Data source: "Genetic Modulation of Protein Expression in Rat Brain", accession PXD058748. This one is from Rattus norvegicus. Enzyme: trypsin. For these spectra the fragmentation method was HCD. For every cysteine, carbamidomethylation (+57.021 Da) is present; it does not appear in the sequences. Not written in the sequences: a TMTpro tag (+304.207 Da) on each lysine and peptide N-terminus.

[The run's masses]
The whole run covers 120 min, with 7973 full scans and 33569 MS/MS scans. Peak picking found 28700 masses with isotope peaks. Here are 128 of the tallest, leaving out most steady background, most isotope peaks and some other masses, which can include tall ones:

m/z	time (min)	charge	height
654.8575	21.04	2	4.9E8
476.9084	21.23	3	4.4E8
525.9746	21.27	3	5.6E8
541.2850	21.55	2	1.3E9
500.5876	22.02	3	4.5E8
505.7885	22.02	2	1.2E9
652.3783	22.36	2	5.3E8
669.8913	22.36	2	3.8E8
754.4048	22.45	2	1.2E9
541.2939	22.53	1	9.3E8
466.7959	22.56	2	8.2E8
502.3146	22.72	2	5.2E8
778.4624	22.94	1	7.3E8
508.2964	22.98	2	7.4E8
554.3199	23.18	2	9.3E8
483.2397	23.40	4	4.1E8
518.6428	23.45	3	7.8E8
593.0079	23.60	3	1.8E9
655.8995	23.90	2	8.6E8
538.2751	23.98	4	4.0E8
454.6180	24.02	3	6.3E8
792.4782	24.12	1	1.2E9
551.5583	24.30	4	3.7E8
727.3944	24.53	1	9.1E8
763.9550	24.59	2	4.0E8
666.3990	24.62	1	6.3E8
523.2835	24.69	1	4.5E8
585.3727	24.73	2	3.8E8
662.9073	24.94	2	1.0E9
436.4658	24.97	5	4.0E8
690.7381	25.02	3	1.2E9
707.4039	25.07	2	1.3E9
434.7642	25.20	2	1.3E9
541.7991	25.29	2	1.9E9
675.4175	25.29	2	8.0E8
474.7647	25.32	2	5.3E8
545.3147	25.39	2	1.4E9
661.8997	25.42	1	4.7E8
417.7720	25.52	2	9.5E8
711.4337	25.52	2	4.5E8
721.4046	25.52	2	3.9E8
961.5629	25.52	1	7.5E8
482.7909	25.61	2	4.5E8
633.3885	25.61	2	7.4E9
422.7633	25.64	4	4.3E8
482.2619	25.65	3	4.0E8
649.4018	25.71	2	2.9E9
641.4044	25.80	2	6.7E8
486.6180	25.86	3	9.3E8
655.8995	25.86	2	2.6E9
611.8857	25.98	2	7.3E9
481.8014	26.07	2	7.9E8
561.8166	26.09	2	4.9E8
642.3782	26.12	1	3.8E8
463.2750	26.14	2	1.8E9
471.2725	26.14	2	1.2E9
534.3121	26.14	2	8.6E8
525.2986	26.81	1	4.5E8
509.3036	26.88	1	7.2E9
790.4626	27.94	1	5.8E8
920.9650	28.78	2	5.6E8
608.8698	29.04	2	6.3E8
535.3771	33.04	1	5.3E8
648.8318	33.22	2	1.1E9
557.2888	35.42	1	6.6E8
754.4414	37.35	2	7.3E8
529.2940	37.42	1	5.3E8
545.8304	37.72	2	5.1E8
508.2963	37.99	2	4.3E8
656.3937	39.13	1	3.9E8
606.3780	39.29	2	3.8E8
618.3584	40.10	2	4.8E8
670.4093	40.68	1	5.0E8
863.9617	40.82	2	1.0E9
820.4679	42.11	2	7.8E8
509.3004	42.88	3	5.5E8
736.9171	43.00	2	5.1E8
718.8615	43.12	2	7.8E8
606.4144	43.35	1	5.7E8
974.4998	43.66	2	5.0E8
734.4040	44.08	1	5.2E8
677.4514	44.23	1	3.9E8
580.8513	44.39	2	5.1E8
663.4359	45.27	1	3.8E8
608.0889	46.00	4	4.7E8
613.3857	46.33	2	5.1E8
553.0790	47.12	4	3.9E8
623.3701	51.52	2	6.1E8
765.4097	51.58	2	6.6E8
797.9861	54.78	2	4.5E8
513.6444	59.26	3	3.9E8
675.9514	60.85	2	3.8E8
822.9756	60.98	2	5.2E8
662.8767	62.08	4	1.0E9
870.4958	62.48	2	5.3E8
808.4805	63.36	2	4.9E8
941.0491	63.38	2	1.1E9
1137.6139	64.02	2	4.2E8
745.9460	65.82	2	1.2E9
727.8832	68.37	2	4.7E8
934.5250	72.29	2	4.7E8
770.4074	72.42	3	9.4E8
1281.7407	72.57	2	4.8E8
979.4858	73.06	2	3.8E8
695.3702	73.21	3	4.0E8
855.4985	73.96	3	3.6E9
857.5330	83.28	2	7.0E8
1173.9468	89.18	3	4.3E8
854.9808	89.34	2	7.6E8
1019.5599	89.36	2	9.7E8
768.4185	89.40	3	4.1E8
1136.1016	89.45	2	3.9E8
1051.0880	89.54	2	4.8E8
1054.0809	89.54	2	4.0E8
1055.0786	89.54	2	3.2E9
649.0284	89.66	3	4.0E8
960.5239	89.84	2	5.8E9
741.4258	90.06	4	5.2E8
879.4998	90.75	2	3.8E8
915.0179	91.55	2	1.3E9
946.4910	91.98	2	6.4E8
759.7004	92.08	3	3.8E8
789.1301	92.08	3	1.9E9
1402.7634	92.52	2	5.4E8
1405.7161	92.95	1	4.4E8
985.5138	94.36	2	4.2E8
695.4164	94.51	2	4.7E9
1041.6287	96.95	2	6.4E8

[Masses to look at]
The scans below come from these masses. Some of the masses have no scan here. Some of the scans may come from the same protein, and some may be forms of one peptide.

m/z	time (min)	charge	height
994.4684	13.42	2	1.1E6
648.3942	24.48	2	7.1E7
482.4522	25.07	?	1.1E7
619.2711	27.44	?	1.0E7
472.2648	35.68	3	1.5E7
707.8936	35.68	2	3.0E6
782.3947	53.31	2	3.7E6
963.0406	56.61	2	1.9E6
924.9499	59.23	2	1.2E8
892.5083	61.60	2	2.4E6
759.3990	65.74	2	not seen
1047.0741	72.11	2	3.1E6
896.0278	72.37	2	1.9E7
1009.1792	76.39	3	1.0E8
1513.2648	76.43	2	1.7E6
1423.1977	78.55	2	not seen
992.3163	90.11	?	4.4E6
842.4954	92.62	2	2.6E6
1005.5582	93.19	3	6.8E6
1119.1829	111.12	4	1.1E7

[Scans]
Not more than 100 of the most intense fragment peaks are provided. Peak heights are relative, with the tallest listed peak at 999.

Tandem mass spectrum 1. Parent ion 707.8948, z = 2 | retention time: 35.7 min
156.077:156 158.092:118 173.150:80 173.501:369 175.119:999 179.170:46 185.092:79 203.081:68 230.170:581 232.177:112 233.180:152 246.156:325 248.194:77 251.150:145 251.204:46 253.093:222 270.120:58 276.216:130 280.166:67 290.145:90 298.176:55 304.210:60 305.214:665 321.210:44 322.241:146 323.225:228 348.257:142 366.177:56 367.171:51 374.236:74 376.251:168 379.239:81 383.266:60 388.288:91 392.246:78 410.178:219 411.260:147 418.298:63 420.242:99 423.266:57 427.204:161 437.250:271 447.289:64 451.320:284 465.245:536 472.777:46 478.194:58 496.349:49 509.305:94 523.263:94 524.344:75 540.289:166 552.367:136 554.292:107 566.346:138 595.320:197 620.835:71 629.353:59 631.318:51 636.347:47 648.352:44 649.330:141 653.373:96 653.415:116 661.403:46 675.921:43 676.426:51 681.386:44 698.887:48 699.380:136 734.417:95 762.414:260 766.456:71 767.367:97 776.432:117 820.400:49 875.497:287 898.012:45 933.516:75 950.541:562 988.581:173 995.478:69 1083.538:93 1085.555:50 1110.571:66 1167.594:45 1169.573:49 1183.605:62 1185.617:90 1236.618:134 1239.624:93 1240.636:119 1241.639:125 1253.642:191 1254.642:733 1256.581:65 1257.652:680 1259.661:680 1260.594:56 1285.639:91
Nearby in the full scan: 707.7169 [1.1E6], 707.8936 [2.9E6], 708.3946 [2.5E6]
Annotated peaks:
| m/z | ion |
|---|---|
| 158.092 | y1-NH3 |
| 175.119 | y1 |
| 280.166 | int(PSI-H2O) |
| 290.145 | y2 |
| 298.176 | int(PSI) |
| 305.214 | tag ion |
| 366.177 | int(LHD) |
| 410.178 | y3-NH3 |
| 411.260 | int(PSII) |
| 427.204 | y3 |
| 437.250 | a1 |
| 465.245 | b1 |
| 523.263 | y4-NH3 |
| 524.344 | int(PSIIL) |
| 540.289 | y4 |
| 620.835 | b8++ |
| 631.318 | b3-H2O |
| 636.347 | y5-NH3 |
| 649.330 | b3 |
| 653.373 | y5 |
| 661.403 | int(PSIILH) |
| 698.887 | p-H2O++ |
| 699.380 | p-NH3++ |
| 734.417 | a4 |
| 762.414 | b4 |
| 766.456 | y6 |
| 875.497 | b5 |
| 933.516 | y8-NH3 |
| 950.541 | y8 |
| 988.581 | b6 |
Suggested sequence: CPSIILHDR [firm, 99%]
Source protein: Prenylcysteine oxidase 1 (Pcyox1, Q99ML5)

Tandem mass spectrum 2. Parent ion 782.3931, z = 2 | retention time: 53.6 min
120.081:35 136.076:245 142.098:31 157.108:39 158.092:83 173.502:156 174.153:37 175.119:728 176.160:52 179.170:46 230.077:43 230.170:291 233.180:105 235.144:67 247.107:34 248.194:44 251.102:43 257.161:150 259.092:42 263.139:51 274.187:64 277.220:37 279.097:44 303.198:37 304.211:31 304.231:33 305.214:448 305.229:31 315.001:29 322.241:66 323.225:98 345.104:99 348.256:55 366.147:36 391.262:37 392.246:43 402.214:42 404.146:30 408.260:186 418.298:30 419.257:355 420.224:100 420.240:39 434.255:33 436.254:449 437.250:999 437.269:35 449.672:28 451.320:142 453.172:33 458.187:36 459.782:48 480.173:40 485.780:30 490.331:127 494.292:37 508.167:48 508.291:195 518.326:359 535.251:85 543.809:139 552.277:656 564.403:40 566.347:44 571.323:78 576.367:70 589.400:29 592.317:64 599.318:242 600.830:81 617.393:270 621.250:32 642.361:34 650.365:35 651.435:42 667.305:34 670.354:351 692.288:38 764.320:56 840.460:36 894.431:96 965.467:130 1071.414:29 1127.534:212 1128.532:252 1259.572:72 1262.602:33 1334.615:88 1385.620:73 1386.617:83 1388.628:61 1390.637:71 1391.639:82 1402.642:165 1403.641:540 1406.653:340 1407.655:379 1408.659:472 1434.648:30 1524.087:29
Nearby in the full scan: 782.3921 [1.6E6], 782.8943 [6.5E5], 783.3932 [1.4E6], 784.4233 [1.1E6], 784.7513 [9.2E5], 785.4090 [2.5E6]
Annotated peaks:
| m/z | ion |
|---|---|
| 136.076 | imm(Y) |
| 157.108 | y1-H2O |
| 158.092 | y1-NH3 |
| 175.119 | y1 |
| 230.077 | int(GGD) |
| 235.144 | int(YV-CO) |
| 251.102 | int(DY-CO) |
| 257.161 | y2-NH3 |
| 263.139 | int(YV) |
| 274.187 | y2 |
| 279.097 | int(DY) |
| 305.214 | tag ion |
| 345.104 | int(GGDD) |
| 408.260 | a1 |
| 420.224 | y3-NH3 |
| 436.254 | b1 |
| 437.250 | y3 |
| 535.251 | y4-NH3 |
| 552.277 | y4 |
| 571.323 | a2 |
| 599.318 | b2 |
| 642.361 | a3 |
| 667.305 | y5 |
| 670.354 | b3 |
| 764.320 | y7-NH3 |
| 840.460 | b5 |
| 894.431 | y8 |
| 965.467 | y9 |
| 1127.534 | b8 |
| 1128.532 | y10 |
Suggested sequence: MYAIGGDDYVR [firm, 99%]
Source protein: Prenylcysteine oxidase 1 (Pcyox1, Q99ML5)

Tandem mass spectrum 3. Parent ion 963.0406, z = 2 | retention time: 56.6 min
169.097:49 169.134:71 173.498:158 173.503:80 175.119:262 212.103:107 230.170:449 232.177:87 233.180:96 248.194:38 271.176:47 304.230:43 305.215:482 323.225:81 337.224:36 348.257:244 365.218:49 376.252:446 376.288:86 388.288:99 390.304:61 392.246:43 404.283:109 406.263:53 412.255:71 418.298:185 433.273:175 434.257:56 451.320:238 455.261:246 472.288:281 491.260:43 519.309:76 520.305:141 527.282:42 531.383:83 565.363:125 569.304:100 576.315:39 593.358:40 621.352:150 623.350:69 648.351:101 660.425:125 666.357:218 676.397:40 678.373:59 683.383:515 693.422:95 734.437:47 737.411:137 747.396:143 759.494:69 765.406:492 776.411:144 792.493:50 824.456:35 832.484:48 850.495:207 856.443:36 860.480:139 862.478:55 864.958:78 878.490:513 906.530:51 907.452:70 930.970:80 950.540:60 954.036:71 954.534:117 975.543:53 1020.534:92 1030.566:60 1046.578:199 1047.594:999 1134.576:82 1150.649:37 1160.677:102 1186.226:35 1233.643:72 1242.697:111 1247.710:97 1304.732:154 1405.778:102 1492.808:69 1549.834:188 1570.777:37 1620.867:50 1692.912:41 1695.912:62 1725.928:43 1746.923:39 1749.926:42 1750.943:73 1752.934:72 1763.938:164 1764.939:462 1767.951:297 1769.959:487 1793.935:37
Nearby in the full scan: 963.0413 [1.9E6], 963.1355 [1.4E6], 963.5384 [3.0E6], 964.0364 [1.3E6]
Annotated peaks:
| m/z | ion |
|---|---|
| 169.097 | int(PA) |
| 175.119 | y1 |
| 212.103 | int(PN) |
| 271.176 | y2-NH3 |
| 305.215 | tag ion |
| 348.257 | a1 |
| 365.218 | int(PAPV) |
| 376.252 | b1 |
| 433.273 | b2 |
| 455.261 | y4-NH3 |
| 472.288 | y4 |
| 520.305 | b3 |
| 569.304 | y5-NH3 |
| 576.315 | int(PAPVPN) |
| 593.358 | a4 |
| 621.352 | b4 |
| 666.357 | y6-NH3 |
| 678.373 | b5 |
| 683.383 | y6 |
| 737.411 | a6 |
| 747.396 | b6-H2O |
| 765.406 | b6 |
| 850.495 | a7 |
| 860.480 | b7-H2O |
| 862.478 | y8-NH3 |
| 878.490 | b7 |
| 950.540 | y9 |
| 954.036 | p-H2O++ |
| 954.534 | p-NH3++ |
| 975.543 | b8 |
| 1030.566 | y10-NH3 |
| 1046.578 | b9 |
| 1047.594 | y10 |
| 1160.677 | y11 |
| 1242.697 | b11 |
| 1247.710 | y12 |
| 1304.732 | y13 |
| 1405.778 | y14 |
| 1492.808 | y15 |
| 1549.834 | y16 |
| 1620.867 | b15-NH3 |
Suggested sequence: AGSTGSLPAPVPNPSLR [firm, 99%]
Source protein: SURP and G-patch domain-containing protein 1 (Sugp1, Q68FU8)

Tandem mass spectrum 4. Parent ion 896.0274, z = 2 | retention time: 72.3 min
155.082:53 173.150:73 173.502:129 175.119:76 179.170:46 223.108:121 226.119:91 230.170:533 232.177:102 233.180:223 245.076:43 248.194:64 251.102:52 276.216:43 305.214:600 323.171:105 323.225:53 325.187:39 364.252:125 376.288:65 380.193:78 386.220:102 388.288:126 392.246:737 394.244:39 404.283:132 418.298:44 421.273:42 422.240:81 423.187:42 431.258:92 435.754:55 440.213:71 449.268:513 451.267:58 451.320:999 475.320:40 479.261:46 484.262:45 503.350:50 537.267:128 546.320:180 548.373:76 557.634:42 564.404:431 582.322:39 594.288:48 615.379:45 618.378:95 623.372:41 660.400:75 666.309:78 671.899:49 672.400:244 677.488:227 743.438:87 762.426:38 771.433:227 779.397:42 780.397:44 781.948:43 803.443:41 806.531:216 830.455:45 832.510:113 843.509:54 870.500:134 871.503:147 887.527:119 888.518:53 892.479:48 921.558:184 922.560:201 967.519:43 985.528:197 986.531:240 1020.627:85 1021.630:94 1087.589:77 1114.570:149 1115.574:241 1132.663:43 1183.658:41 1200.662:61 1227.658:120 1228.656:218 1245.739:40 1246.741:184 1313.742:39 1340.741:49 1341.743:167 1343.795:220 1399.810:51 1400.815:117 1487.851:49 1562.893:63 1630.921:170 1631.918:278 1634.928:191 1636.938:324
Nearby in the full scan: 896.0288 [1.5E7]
Annotated peaks:
| m/z | ion |
|---|---|
| 305.214 | tag ion |
| 323.171 | int(PPQ) |
| 325.187 | int(PQV) |
| 364.252 | a1 |
| 380.193 | int(GPPQ) |
| 392.246 | b1 |
| 421.273 | a2 |
| 422.240 | int(PPQV) |
| 431.258 | b2-H2O |
| 440.213 | int(PQVD) |
| 449.268 | b2 |
| 451.320 | y1 |
| 537.267 | int(PPQVD) |
| 546.320 | b3 |
| 564.404 | y2 |
| 623.372 | y8++ |
| 666.309 | int(PPQVDE) |
| 671.899 | y9++ |
| 677.488 | y3 |
| 743.438 | a5 |
| 771.433 | b5 |
| 806.531 | y4 |
| 870.500 | b6 |
| 871.503 | b6 isotope |
| 921.558 | y5 |
| 922.560 | y5 isotope |
| 967.519 | b7-H2O |
| 985.528 | b7 |
| 986.531 | b7 isotope |
| 1020.627 | y6 |
| 1021.630 | y6 isotope |
| 1114.570 | b8 |
| 1227.658 | b9 |
| 1245.739 | y8 |
| 1340.741 | b10 |
| 1399.810 | y10 |
Suggested sequence: SGPPQVDELLK [firm, 99%]
Source protein: A-kinase anchor protein 1, mitochondrial (Akap1, O88884)

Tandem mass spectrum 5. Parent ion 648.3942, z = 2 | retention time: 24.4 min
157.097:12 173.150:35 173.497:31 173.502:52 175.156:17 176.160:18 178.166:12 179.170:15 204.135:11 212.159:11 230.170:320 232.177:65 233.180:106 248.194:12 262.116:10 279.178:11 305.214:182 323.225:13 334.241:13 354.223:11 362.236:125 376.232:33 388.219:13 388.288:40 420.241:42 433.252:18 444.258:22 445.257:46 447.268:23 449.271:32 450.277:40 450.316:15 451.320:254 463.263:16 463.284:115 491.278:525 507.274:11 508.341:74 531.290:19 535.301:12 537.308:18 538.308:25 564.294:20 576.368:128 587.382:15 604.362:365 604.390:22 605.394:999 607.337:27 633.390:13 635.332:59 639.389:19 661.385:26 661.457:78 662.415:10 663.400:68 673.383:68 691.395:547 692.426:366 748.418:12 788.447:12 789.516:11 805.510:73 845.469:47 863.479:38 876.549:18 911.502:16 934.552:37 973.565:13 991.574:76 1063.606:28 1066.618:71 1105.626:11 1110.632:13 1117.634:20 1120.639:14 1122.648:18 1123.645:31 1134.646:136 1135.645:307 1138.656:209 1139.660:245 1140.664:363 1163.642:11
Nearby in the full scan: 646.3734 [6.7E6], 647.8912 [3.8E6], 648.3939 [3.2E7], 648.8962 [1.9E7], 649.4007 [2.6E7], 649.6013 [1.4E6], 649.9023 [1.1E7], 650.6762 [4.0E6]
Annotated peaks:
| m/z | ion |
|---|---|
| 305.214 | tag ion |
| 334.241 | a1 |
| 362.236 | b1 |
| 451.320 | y1 |
| 463.284 | a2 |
| 491.278 | b2 |
| 508.341 | y2 |
| 576.368 | a3 |
| 587.382 | y3-H2O |
| 604.362 | b3 |
| 605.394 | y3 |
| 639.389 | p-H2O++ |
| 663.400 | a4 |
| 673.383 | b4-H2O |
| 691.395 | b4 |
| 692.426 | y4 |
| 788.447 | b5 |
| 805.510 | y5 |
| 845.469 | b6 |
| 934.552 | y6 |
Suggested sequence: GEISPGK [good, 90%]
Source protein: Sodium/hydrogen exchanger (Slc9a7, A0ABK0LXD6)

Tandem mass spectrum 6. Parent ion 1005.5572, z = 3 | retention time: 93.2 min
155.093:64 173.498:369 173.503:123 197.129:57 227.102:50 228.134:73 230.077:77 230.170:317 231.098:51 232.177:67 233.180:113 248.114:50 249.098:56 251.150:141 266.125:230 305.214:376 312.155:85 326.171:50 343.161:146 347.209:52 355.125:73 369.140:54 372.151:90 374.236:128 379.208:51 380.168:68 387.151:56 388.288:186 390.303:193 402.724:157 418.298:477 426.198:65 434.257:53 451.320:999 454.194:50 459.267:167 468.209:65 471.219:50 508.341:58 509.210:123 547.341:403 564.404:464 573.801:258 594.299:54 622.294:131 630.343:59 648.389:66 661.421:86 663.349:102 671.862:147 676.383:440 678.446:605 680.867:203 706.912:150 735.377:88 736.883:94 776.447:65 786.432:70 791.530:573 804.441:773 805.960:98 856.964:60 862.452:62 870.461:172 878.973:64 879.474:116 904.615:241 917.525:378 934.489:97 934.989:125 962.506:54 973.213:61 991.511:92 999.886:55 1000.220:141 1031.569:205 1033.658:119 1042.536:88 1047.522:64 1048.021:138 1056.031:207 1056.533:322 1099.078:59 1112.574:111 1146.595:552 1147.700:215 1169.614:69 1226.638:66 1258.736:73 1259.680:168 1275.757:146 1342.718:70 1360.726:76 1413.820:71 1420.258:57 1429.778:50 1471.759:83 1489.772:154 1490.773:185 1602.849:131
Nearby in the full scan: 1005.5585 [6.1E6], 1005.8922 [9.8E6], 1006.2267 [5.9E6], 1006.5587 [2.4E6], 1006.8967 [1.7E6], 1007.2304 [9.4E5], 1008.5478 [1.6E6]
Annotated peaks:
| m/z | ion |
|---|---|
| 228.134 | int(LN) |
| 230.077 | int(ND) |
| 231.098 | int(TE) |
| 251.150 | int(LH) |
| 266.125 | int(HQ) |
| 305.214 | tag ion |
| 343.161 | int(LND) |
| 369.140 | int(EEQ-H2O) |
| 372.151 | int(QNE) |
| 379.208 | int(LHQ) |
| 380.168 | int(HQN) |
| 387.151 | int(EEQ) |
| 390.303 | a1 |
| 418.298 | b1 |
| 451.320 | y1 |
| 471.219 | int(QLND) |
| 509.210 | int(HQNE) |
| 547.341 | b2 |
| 564.404 | y2 |
| 648.389 | a3 |
| 661.421 | y3-NH3 |
| 676.383 | b3 |
| 678.446 | y3 |
| 706.912 | y9++ |
| 776.447 | a4 |
| 786.432 | b4-H2O |
| 791.530 | y4 |
| 804.441 | b4 |
| 870.461 | b12++ |
| 904.615 | y5 |
| 917.525 | b5 |
| 934.489 | b13++ |
| 934.989 | b13++ isotope |
| 991.511 | b14++ |
| 999.886 | p-NH3+++ |
| 1000.220 | p-NH3+++ isotope |
| 1031.569 | b6 |
| 1033.658 | y6 |
| 1047.522 | b15-NH3++ |
| 1048.021 | b15-NH3++ isotope |
| 1056.031 | b15++ |
| 1056.533 | b15++ isotope |
| 1112.574 | b16++ |
| 1146.595 | b7 |
| 1147.700 | y7 |
| 1258.736 | y8-NH3 |
| 1259.680 | b8 |
| 1275.757 | y8 |
| 1342.718 | b9-H2O |
| 1360.726 | b9 |
| 1471.759 | b10-H2O |
| 1489.772 | b10 |
| 1490.773 | b10 isotope |
| 1602.849 | b11 |
Suggested sequence: LEEQLNDLTELHQNEILNLK [firm, 99%]
Source protein: Transmembrane and coiled-coil domain family 1 (Tmcc1, D3ZH14)

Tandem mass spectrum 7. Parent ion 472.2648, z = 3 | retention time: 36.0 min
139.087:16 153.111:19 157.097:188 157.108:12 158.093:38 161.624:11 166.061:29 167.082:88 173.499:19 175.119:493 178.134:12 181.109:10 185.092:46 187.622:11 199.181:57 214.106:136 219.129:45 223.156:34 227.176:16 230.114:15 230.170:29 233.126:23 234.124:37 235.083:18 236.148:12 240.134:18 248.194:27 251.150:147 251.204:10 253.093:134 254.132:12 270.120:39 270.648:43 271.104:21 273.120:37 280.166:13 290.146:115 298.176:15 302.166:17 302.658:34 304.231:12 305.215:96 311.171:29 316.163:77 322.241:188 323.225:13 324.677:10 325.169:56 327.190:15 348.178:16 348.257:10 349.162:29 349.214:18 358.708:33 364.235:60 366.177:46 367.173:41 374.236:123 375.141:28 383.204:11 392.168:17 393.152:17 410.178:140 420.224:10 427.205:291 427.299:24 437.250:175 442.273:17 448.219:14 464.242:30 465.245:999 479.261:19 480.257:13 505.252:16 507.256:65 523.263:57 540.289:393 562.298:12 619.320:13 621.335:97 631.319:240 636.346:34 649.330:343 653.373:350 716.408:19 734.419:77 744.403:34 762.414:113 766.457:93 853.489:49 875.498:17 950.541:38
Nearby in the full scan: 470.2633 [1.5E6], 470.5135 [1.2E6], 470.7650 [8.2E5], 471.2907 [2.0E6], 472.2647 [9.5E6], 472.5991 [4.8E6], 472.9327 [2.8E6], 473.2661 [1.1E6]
Same neutral mass as scan 1, in a different charge state and at about the same time. Recurring here: that scan's b5, y1, y2, y3, y4, y5, y6 and y8.
Annotated peaks:
| m/z | ion |
|---|---|
| 157.097 | int(PS-CO) |
| 157.108 | y1-H2O |
| 158.093 | y1-NH3 |
| 167.082 | int(PS-H2O) |
| 175.119 | y1 |
| 185.092 | int(PS) |
| 199.181 | int(II-CO) |
| 214.106 | y3++ |
| 223.156 | int(LH-CO) |
| 227.176 | int(II) |
| 251.150 | int(LH) |
| 253.093 | int(HD) |
| 270.648 | y4++ |
| 273.120 | y2-NH3 |
| 280.166 | int(PSI-H2O) |
| 290.146 | y2 |
| 298.176 | int(PSI) |
| 305.215 | tag ion |
| 327.190 | y5++ |
| 364.235 | int(ILH) |
| 366.177 | int(LHD) |
| 410.178 | y3-NH3 |
| 427.205 | y3 |
| 437.250 | a1 |
| 465.245 | b1 |
| 479.261 | int(ILHD) |
| 523.263 | y4-NH3 |
| 540.289 | y4 |
| 562.298 | b2 |
| 621.335 | a3 |
| 631.319 | b3-H2O |
| 636.346 | y5-NH3 |
| 649.330 | b3 |
| 653.373 | y5 |
| 734.419 | a4 |
| 744.403 | b4-H2O |
| 762.414 | b4 |
| 766.457 | y6 |
| 853.489 | y7 |
| 875.498 | b5 |
| 950.541 | y8 |
Suggested sequence: CPSIILHDR [firm, 99%]
Source protein: Prenylcysteine oxidase 1 (Pcyox1, Q99ML5)

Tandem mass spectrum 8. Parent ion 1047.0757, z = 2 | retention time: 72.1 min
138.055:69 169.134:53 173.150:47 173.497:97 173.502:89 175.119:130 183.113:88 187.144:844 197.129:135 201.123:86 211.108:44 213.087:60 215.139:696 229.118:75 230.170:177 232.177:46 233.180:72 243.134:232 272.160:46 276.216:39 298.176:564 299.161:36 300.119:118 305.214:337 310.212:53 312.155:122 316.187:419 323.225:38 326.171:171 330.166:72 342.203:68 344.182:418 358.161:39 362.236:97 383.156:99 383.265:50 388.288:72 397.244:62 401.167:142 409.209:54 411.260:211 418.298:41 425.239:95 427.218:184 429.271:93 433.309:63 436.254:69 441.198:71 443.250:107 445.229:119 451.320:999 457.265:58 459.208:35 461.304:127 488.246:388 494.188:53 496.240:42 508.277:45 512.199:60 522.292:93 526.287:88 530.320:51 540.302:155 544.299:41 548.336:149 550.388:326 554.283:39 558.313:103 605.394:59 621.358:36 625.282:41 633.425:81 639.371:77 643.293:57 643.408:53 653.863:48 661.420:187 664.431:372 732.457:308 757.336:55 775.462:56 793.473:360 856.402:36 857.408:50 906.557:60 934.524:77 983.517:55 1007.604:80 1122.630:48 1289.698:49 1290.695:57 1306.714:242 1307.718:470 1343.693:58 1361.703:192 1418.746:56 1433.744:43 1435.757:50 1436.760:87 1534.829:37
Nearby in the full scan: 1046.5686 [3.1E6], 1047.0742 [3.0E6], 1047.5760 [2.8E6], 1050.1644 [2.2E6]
Annotated peaks:
| m/z | ion |
|---|---|
| 175.119 | y1 |
| 305.214 | tag ion |
| 362.236 | b1 |
| 433.309 | a2 |
| 461.304 | b2 |
| 488.246 | y4 |
| 548.336 | b3 |
| 633.425 | a4 |
| 643.408 | b4-H2O |
| 661.420 | b4 |
| 732.457 | b5 |
| 1343.693 | y13-H2O |
| 1361.703 | y13 |
Suggested sequence: GVSLAPPGTPVPLDSPER [good, 90%]
Source protein: RING finger protein 39 (Rnf39, Q920M2)

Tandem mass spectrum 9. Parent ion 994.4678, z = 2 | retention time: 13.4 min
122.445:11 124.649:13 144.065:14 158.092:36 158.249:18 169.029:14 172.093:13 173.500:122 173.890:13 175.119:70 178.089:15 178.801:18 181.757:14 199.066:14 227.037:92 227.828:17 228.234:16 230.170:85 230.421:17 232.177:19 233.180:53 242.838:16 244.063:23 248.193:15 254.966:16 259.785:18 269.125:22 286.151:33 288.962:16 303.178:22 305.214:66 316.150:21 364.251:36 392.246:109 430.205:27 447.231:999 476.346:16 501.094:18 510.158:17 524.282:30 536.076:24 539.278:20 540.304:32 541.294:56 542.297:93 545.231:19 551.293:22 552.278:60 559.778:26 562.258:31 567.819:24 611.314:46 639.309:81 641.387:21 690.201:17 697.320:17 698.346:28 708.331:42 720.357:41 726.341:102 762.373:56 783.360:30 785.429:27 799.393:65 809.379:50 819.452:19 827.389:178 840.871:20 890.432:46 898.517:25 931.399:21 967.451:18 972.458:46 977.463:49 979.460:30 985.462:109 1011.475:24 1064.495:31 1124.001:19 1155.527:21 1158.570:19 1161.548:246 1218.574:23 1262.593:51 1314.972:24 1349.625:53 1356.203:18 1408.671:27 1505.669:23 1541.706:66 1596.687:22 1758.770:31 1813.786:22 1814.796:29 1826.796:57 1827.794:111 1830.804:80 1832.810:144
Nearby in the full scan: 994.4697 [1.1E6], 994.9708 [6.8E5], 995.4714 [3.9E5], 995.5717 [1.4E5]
Annotated peaks:
| m/z | ion |
|---|---|
| 158.092 | y1-NH3 |
| 175.119 | y1 |
| 286.151 | y2-NH3 |
| 303.178 | y2 |
| 305.214 | tag ion |
| 316.150 | int(TVD) |
| 364.251 | a1 |
| 392.246 | b1 |
| 430.205 | y4-NH3 |
| 447.231 | y4 |
| 524.282 | a2 |
| 545.231 | y5-NH3 |
| 552.278 | b2 |
| 562.258 | y5 |
| 611.314 | a3 |
| 639.309 | b3 |
| 698.346 | a4 |
| 708.331 | b4-H2O |
| 726.341 | b4 |
| 762.373 | y7 |
| 799.393 | a5 |
| 809.379 | b5-H2O |
| 827.389 | b5 |
| 890.432 | y9 |
| 977.463 | y10 |
| 985.462 | p-H2O++ |
| 1011.475 | b7 |
| 1064.495 | y11 |
| 1155.527 | b9 |
| 1161.548 | y12 |
| 1262.593 | y13 |
| 1349.625 | y14 |
| 1408.671 | b12-H2O |
| 1541.706 | b13 |
| 1596.687 | y16 |
Suggested sequence: SCSSTPSSGATVDSGQR [firm, 99%]
Source protein: F-actin monooxygenase (Mical3, A0A8I6A4K7)

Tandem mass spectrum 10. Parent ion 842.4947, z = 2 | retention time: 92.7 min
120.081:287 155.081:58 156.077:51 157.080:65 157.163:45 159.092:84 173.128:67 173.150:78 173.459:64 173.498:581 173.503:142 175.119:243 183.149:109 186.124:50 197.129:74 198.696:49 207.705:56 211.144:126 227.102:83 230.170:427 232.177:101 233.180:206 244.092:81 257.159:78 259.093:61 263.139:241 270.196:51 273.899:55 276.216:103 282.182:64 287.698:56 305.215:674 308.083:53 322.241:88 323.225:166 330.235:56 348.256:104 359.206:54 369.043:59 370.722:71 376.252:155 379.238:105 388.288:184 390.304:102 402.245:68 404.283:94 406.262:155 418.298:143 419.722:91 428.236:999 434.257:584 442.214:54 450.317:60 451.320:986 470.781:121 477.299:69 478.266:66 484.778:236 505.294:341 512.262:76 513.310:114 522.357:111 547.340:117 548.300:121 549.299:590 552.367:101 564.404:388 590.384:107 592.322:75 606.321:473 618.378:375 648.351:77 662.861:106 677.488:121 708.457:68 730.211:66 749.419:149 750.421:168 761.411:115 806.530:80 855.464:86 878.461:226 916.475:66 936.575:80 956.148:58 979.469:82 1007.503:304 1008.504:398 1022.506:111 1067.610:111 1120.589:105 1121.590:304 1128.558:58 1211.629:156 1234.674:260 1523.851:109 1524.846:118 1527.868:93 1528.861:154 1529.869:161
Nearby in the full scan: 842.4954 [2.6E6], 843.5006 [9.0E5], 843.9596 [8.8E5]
Annotated peaks:
| m/z | ion |
|---|---|
| 305.215 | tag ion |
| 406.262 | a1 |
| 434.257 | b1 |
| 451.320 | y1 |
| 477.299 | a2 |
| 505.294 | b2 |
| 564.404 | y2 |
| 590.384 | a3 |
| 618.378 | b3 |
| 677.488 | y3 |
| 749.419 | b4 |
| 806.530 | y4 |
| 878.461 | b5 |
| 1007.503 | b6 |
| 1120.589 | b7 |
Suggested sequence: EALMEEILK [firm, 99%]
Source protein: BICD cargo adaptor 1 (Bicd1, A0A8I5ZKI9)

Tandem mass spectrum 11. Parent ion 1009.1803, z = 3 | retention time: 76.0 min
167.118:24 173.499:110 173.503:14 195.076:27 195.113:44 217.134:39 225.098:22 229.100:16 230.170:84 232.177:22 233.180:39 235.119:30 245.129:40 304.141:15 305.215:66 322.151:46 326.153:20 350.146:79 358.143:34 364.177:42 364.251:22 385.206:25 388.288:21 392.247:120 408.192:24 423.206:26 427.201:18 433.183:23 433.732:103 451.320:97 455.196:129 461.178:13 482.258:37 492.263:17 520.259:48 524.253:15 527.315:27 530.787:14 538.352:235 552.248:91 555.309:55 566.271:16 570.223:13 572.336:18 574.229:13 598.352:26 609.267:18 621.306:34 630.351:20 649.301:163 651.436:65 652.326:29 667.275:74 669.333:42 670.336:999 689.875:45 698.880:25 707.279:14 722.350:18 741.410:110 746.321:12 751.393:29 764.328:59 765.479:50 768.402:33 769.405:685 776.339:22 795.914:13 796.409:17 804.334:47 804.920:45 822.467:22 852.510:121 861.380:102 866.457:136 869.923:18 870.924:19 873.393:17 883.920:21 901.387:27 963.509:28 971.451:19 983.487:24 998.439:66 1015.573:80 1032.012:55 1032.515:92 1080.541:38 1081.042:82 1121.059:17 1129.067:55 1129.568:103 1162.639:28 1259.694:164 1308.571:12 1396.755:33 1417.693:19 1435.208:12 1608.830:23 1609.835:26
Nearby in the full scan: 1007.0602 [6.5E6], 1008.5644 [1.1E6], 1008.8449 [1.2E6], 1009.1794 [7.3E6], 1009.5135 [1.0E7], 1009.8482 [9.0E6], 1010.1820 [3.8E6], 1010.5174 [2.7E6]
Annotated peaks:
| m/z | ion |
|---|---|
| 167.118 | int(PP-CO) |
| 195.113 | int(PP) |
| 217.134 | int(PF-CO) |
| 229.100 | int(PM) |
| 235.119 | int(HP) |
| 245.129 | int(PF) |
| 305.215 | tag ion |
| 326.153 | int(PPM) |
| 350.146 | int(PDH) |
| 358.143 | int(PME) |
| 364.251 | a1 |
| 392.247 | b1 |
| 408.192 | int(PFY) |
| 423.206 | int(PPPM) |
| 451.320 | y1 |
| 455.196 | int(PPME) |
| 520.259 | int(PPPPM) |
| 527.315 | a2 |
| 538.352 | y2 |
| 552.248 | int(PPPME) |
| 555.309 | b2 |
| 570.223 | int(PMEPD) |
| 609.267 | int(PFYSN) |
| 630.351 | y8++ |
| 649.301 | int(PPPPME) |
| 651.436 | y3 |
| 652.326 | b3-H2O |
| 667.275 | int(PPMEPD) |
| 670.336 | b3 |
| 689.875 | y9-H2O++ |
| 698.880 | y9++ |
| 707.279 | int(PMEPDH) |
| 722.350 | int(PFYSNI) |
| 741.410 | a4 |
| 751.393 | b4-H2O |
| 765.479 | y4 |
| 769.405 | b4 |
| 795.914 | y11-H2O++ |
| 796.409 | y11-NH3++ |
| 804.920 | y11++ |
| 852.510 | y5 |
| 866.457 | b5 |
| 883.920 | b13++ |
| 963.509 | b6 |
| 983.487 | y14++ |
| 1015.573 | y6 |
| 1032.012 | y15++ |
| 1032.515 | y15++ isotope |
| 1080.541 | y16++ |
| 1081.042 | y16++ isotope |
| 1129.067 | y17++ |
| 1129.568 | y17++ isotope |
| 1162.639 | y7 |
| 1259.694 | y8 |
| 1396.755 | y9 |
| 1417.693 | b10 |
| 1608.830 | y11 |
| 1609.835 | y11 isotope |
Suggested sequence: SYDVPPPPMEPDHPFYSNISK [firm, 99%]
Source protein: Phosphoglycerate mutase 1 (Pgam1, P25113)

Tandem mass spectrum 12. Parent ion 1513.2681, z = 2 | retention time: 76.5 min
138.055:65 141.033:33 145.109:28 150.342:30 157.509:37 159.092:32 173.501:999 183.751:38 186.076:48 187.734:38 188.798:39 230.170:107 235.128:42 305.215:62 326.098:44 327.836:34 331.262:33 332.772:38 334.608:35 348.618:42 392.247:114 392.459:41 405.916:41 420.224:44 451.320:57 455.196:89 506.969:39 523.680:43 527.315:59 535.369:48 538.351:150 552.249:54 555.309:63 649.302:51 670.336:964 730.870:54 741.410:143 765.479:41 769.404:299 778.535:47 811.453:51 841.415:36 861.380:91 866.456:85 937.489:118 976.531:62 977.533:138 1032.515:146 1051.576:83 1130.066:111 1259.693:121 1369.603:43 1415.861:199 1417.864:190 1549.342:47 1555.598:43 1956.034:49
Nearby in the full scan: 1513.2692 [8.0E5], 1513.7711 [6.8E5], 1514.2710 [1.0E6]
The same neutral mass as scan 11, in a different charge state and at about the same time. The peaks in common include that scan's b2, b3, b4, b5, y1, y2, y4 and y8.
Annotated peaks:
| m/z | ion |
|---|---|
| 305.215 | tag ion |
| 392.247 | b1 |
| 451.320 | y1 |
| 455.196 | int(PPME) |
| 527.315 | a2 |
| 538.351 | y2 |
| 552.249 | int(PPPME) |
| 555.309 | b2 |
| 649.302 | int(PPPPME) |
| 670.336 | b3 |
| 741.410 | a4 |
| 765.479 | y4 |
| 769.404 | b4 |
| 866.456 | b5 |
| 1259.693 | y8 |
Suggested sequence: SYDVPPPPMEPDHPFYSNISK [good, 90%]
Source protein: Phosphoglycerate mutase 1 (Pgam1, P25113)

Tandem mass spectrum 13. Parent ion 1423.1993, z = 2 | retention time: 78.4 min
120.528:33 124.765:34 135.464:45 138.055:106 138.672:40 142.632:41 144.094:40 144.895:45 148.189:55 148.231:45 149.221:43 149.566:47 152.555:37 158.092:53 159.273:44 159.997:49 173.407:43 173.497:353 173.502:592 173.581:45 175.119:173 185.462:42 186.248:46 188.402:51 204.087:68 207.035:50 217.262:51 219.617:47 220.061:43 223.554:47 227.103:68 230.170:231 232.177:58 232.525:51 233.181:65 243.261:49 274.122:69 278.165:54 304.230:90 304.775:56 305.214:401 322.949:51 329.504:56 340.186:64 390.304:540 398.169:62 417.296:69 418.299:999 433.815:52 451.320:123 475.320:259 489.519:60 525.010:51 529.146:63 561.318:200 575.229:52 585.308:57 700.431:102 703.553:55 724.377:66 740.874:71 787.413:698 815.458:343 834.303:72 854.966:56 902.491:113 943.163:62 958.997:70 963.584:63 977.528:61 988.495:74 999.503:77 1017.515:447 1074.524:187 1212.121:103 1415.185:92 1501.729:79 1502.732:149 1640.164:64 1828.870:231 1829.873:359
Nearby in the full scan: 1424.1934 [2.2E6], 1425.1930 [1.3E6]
Annotated peaks:
| m/z | ion |
|---|---|
| 158.092 | y1-NH3 |
| 175.119 | y1 |
| 227.103 | int(EP) |
| 274.122 | int(LC) |
| 305.214 | tag ion |
| 340.186 | int(PEL) |
| 390.304 | a1 |
| 398.169 | int(GPQD) |
| 418.299 | b1 |
| 475.320 | b2 |
| 561.318 | y4 |
| 700.431 | b4 |
| 787.413 | y6 |
| 815.458 | b5 |
| 902.491 | b6 |
| 999.503 | b7-H2O |
| 1017.515 | b7 |
| 1074.524 | y9 |
| 1501.729 | y13 |
| 1828.870 | y16 |
| 1829.873 | y16 isotope |
Suggested sequence: LGPQDSDPTEANLESAEPELCIR [firm, 99%]
Source protein: Inverted formin 2 (Inf2, A0ABK0LVR6)

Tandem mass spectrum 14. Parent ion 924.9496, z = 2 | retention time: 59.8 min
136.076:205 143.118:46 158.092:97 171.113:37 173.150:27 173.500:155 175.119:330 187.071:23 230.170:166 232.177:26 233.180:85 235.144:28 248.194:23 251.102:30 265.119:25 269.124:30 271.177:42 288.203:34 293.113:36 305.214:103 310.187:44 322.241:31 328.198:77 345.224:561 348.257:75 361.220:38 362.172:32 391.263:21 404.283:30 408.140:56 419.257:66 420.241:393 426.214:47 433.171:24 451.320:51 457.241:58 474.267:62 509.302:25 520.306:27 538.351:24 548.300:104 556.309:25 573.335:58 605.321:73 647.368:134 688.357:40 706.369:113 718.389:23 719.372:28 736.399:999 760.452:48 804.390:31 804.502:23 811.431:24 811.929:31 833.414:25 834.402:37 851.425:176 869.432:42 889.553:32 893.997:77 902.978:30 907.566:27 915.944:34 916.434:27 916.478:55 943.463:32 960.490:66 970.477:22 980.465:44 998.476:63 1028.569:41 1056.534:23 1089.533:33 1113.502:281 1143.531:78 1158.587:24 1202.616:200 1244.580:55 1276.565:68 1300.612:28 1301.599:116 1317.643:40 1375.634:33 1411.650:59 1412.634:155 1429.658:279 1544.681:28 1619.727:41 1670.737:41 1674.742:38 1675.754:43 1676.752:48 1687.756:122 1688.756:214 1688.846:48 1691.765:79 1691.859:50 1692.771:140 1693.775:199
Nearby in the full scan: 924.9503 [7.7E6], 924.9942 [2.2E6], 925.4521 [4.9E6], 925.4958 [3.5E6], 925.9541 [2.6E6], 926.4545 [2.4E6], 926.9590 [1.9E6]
Annotated peaks:
| m/z | ion |
|---|---|
| 136.076 | imm(Y) |
| 143.118 | int(GL-CO) |
| 158.092 | y1-NH3 |
| 171.113 | int(GL) |
| 175.119 | y1 |
| 187.071 | int(EG) |
| 265.119 | int(TY) |
| 271.177 | y2-NH3 |
| 288.203 | y2 |
| 293.113 | int(YE) |
| 305.214 | tag ion |
| 328.198 | y3-NH3 |
| 345.224 | y3 |
| 408.140 | int(YED) |
| 420.241 | b1 |
| 426.214 | y7++ |
| 457.241 | y4-NH3 |
| 474.267 | y4 |
| 520.306 | a2 |
| 548.300 | b2 |
| 556.309 | y5-NH3 |
| 573.335 | y5 |
| 605.321 | b3 |
| 688.357 | b4-H2O |
| 706.369 | b4 |
| 718.389 | y6-H2O |
| 719.372 | y6-NH3 |
| 736.399 | y6 |
| 833.414 | y7-H2O |
| 834.402 | y7-NH3 |
| 851.425 | y7 |
| 869.432 | b5 |
| 915.944 | p-H2O++ |
| 916.434 | p-NH3++ |
| 970.477 | a6 |
| 980.465 | y8 |
| 998.476 | b6 |
| 1113.502 | b7 |
| 1143.531 | y9 |
| 1244.580 | y10 |
| 1276.565 | b8 |
| 1301.599 | y11 |
| 1375.634 | b9 |
| 1411.650 | y12-H2O |
| 1412.634 | y12-NH3 |
| 1429.658 | y12 |
| 1544.681 | b11-NH3 |
Suggested sequence: DQGTYEDYVEGLR [firm, 99%]
Source protein: Myosin light polypeptide 6 (Myl6, Q64119)

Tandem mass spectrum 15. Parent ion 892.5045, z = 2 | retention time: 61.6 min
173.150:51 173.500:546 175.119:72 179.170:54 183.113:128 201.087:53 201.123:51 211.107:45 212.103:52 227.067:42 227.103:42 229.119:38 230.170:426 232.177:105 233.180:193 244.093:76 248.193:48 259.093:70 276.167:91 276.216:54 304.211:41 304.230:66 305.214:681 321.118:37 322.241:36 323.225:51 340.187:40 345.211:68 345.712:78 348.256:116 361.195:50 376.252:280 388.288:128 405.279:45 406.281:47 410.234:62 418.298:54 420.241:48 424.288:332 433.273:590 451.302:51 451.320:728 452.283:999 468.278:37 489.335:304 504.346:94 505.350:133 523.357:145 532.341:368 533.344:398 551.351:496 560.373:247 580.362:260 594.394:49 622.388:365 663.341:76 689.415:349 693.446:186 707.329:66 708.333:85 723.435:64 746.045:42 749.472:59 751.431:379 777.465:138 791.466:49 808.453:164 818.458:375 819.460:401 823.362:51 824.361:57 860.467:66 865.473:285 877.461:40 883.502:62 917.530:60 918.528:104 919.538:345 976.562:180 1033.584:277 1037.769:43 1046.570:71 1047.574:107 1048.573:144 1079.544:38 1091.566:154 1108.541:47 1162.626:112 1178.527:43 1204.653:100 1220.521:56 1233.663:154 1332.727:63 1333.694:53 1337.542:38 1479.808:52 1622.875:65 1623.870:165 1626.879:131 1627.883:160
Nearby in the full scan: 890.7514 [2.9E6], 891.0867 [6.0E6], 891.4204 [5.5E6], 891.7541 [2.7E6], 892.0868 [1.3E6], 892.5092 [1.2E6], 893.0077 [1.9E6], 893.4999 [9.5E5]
Annotated peaks:
| m/z | ion |
|---|---|
| 201.087 | int(AE) |
| 212.103 | int(GGP) |
| 227.103 | int(PE) |
| 244.093 | int(EGG) |
| 305.214 | tag ion |
| 340.187 | int(PEL) |
| 424.288 | a1 |
| 451.320 | y1 |
| 452.283 | b1 |
| 523.357 | a2 |
| 533.344 | b2-H2O |
| 551.351 | b2 |
| 580.362 | y2 |
| 594.394 | a3 |
| 622.388 | b3 |
| 693.446 | y3 |
| 723.435 | a4 |
| 751.431 | b4 |
| 808.453 | b5 |
| 865.473 | b6 |
| 883.502 | p-H2O++ |
| 919.538 | y5 |
| 976.562 | y6 |
| 1033.584 | y7 |
| 1091.566 | b8 |
| 1162.626 | y8 |
| 1204.653 | b9 |
| 1233.663 | y9 |
| 1332.727 | y10 |
| 1333.694 | b10 |
Suggested sequence: FVAEGGPELEK [firm, 99%]
Source protein: SURP and G-patch domain-containing protein 1 (Sugp1, Q68FU8)

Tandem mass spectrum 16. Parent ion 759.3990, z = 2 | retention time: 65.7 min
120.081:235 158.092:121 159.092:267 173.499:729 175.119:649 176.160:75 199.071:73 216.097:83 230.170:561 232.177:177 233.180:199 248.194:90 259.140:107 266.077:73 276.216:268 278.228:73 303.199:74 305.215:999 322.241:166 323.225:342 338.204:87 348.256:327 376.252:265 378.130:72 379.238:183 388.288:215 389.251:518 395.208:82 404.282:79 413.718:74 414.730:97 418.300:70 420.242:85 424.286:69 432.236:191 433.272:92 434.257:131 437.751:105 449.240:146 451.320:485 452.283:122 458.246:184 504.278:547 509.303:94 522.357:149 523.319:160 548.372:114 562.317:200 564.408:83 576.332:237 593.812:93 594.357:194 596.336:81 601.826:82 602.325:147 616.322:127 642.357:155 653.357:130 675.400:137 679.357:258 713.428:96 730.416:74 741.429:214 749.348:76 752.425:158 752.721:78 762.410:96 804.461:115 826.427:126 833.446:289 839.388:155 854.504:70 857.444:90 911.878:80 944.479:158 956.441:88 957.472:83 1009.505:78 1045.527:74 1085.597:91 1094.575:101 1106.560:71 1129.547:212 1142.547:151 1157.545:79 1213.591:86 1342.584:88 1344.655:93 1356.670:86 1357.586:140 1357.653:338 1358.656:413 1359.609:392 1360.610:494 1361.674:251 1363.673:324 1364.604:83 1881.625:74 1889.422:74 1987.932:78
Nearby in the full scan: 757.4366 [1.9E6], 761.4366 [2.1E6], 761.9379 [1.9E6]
Annotated peaks:
| m/z | ion |
|---|---|
| 120.081 | imm(F) |
| 158.092 | y1-NH3 |
| 175.119 | y1 |
| 259.140 | y2-NH3 |
| 305.215 | tag ion |
| 348.256 | a1 |
| 376.252 | b1 |
| 378.130 | int(FDD) |
| 389.251 | y3 |
| 433.272 | b2 |
| 504.278 | y4 |
| 596.336 | b3 |
| 653.357 | b4 |
| 749.348 | y6-NH3 |
| 752.425 | b5 |
| 1129.547 | b8 |
| 1142.547 | y10 |
Suggested sequence: AGYGVFDDITR [good, 95%]
Source protein: Alsin (Als2, P0C5Y8)

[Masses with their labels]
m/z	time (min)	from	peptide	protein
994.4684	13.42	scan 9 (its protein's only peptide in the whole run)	SCSSTPSSGATVDSGQR	Mical3 (rests on one peptide)
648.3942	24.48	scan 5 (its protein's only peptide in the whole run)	GEISPGK	Slc9a7 (rests on one peptide)
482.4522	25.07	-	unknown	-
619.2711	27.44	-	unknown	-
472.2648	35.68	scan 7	CPSIILHDR	Pcyox1
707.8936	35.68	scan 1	CPSIILHDR	Pcyox1
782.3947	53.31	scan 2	MYAIGGDDYVR	Pcyox1
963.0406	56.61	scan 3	AGSTGSLPAPVPNPSLR	Sugp1
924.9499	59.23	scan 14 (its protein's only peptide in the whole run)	DQGTYEDYVEGLR	Myl6 (rests on one peptide)
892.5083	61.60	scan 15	FVAEGGPELEK	Sugp1
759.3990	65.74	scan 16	AGYGVFDDITR	Als2
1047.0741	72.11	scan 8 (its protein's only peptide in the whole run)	GVSLAPPGTPVPLDSPER	Rnf39 (rests on one peptide)
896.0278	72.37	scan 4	SGPPQVDELLK	Akap1
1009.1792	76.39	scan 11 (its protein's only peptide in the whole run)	SYDVPPPPMEPDHPFYSNISK	Pgam1 (rests on one peptide)
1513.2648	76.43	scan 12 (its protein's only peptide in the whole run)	SYDVPPPPMEPDHPFYSNISK	Pgam1 (rests on one peptide)
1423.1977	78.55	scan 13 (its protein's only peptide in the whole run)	LGPQDSDPTEANLESAEPELCIR	Inf2 (rests on one peptide)
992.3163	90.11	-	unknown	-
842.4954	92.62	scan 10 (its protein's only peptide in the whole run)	EALMEEILK	Bicd1 (rests on one peptide)
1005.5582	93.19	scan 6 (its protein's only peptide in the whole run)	LEEQLNDLTELHQNEILNLK	Tmcc1 (rests on one peptide)
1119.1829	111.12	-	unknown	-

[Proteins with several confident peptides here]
- Scans 1, 2 and 7: 2 peptides of Prenylcysteine oxidase 1 (Pcyox1, Q99ML5). These scans cover residues 183-193 and 444-452 of its 504 residues.
- Scans 3 and 15: 2 peptides of SURP and G-patch domain-containing protein 1 (Sugp1, Q68FU8). These scans cover residues 195-205 and 318-334 of its 644 residues.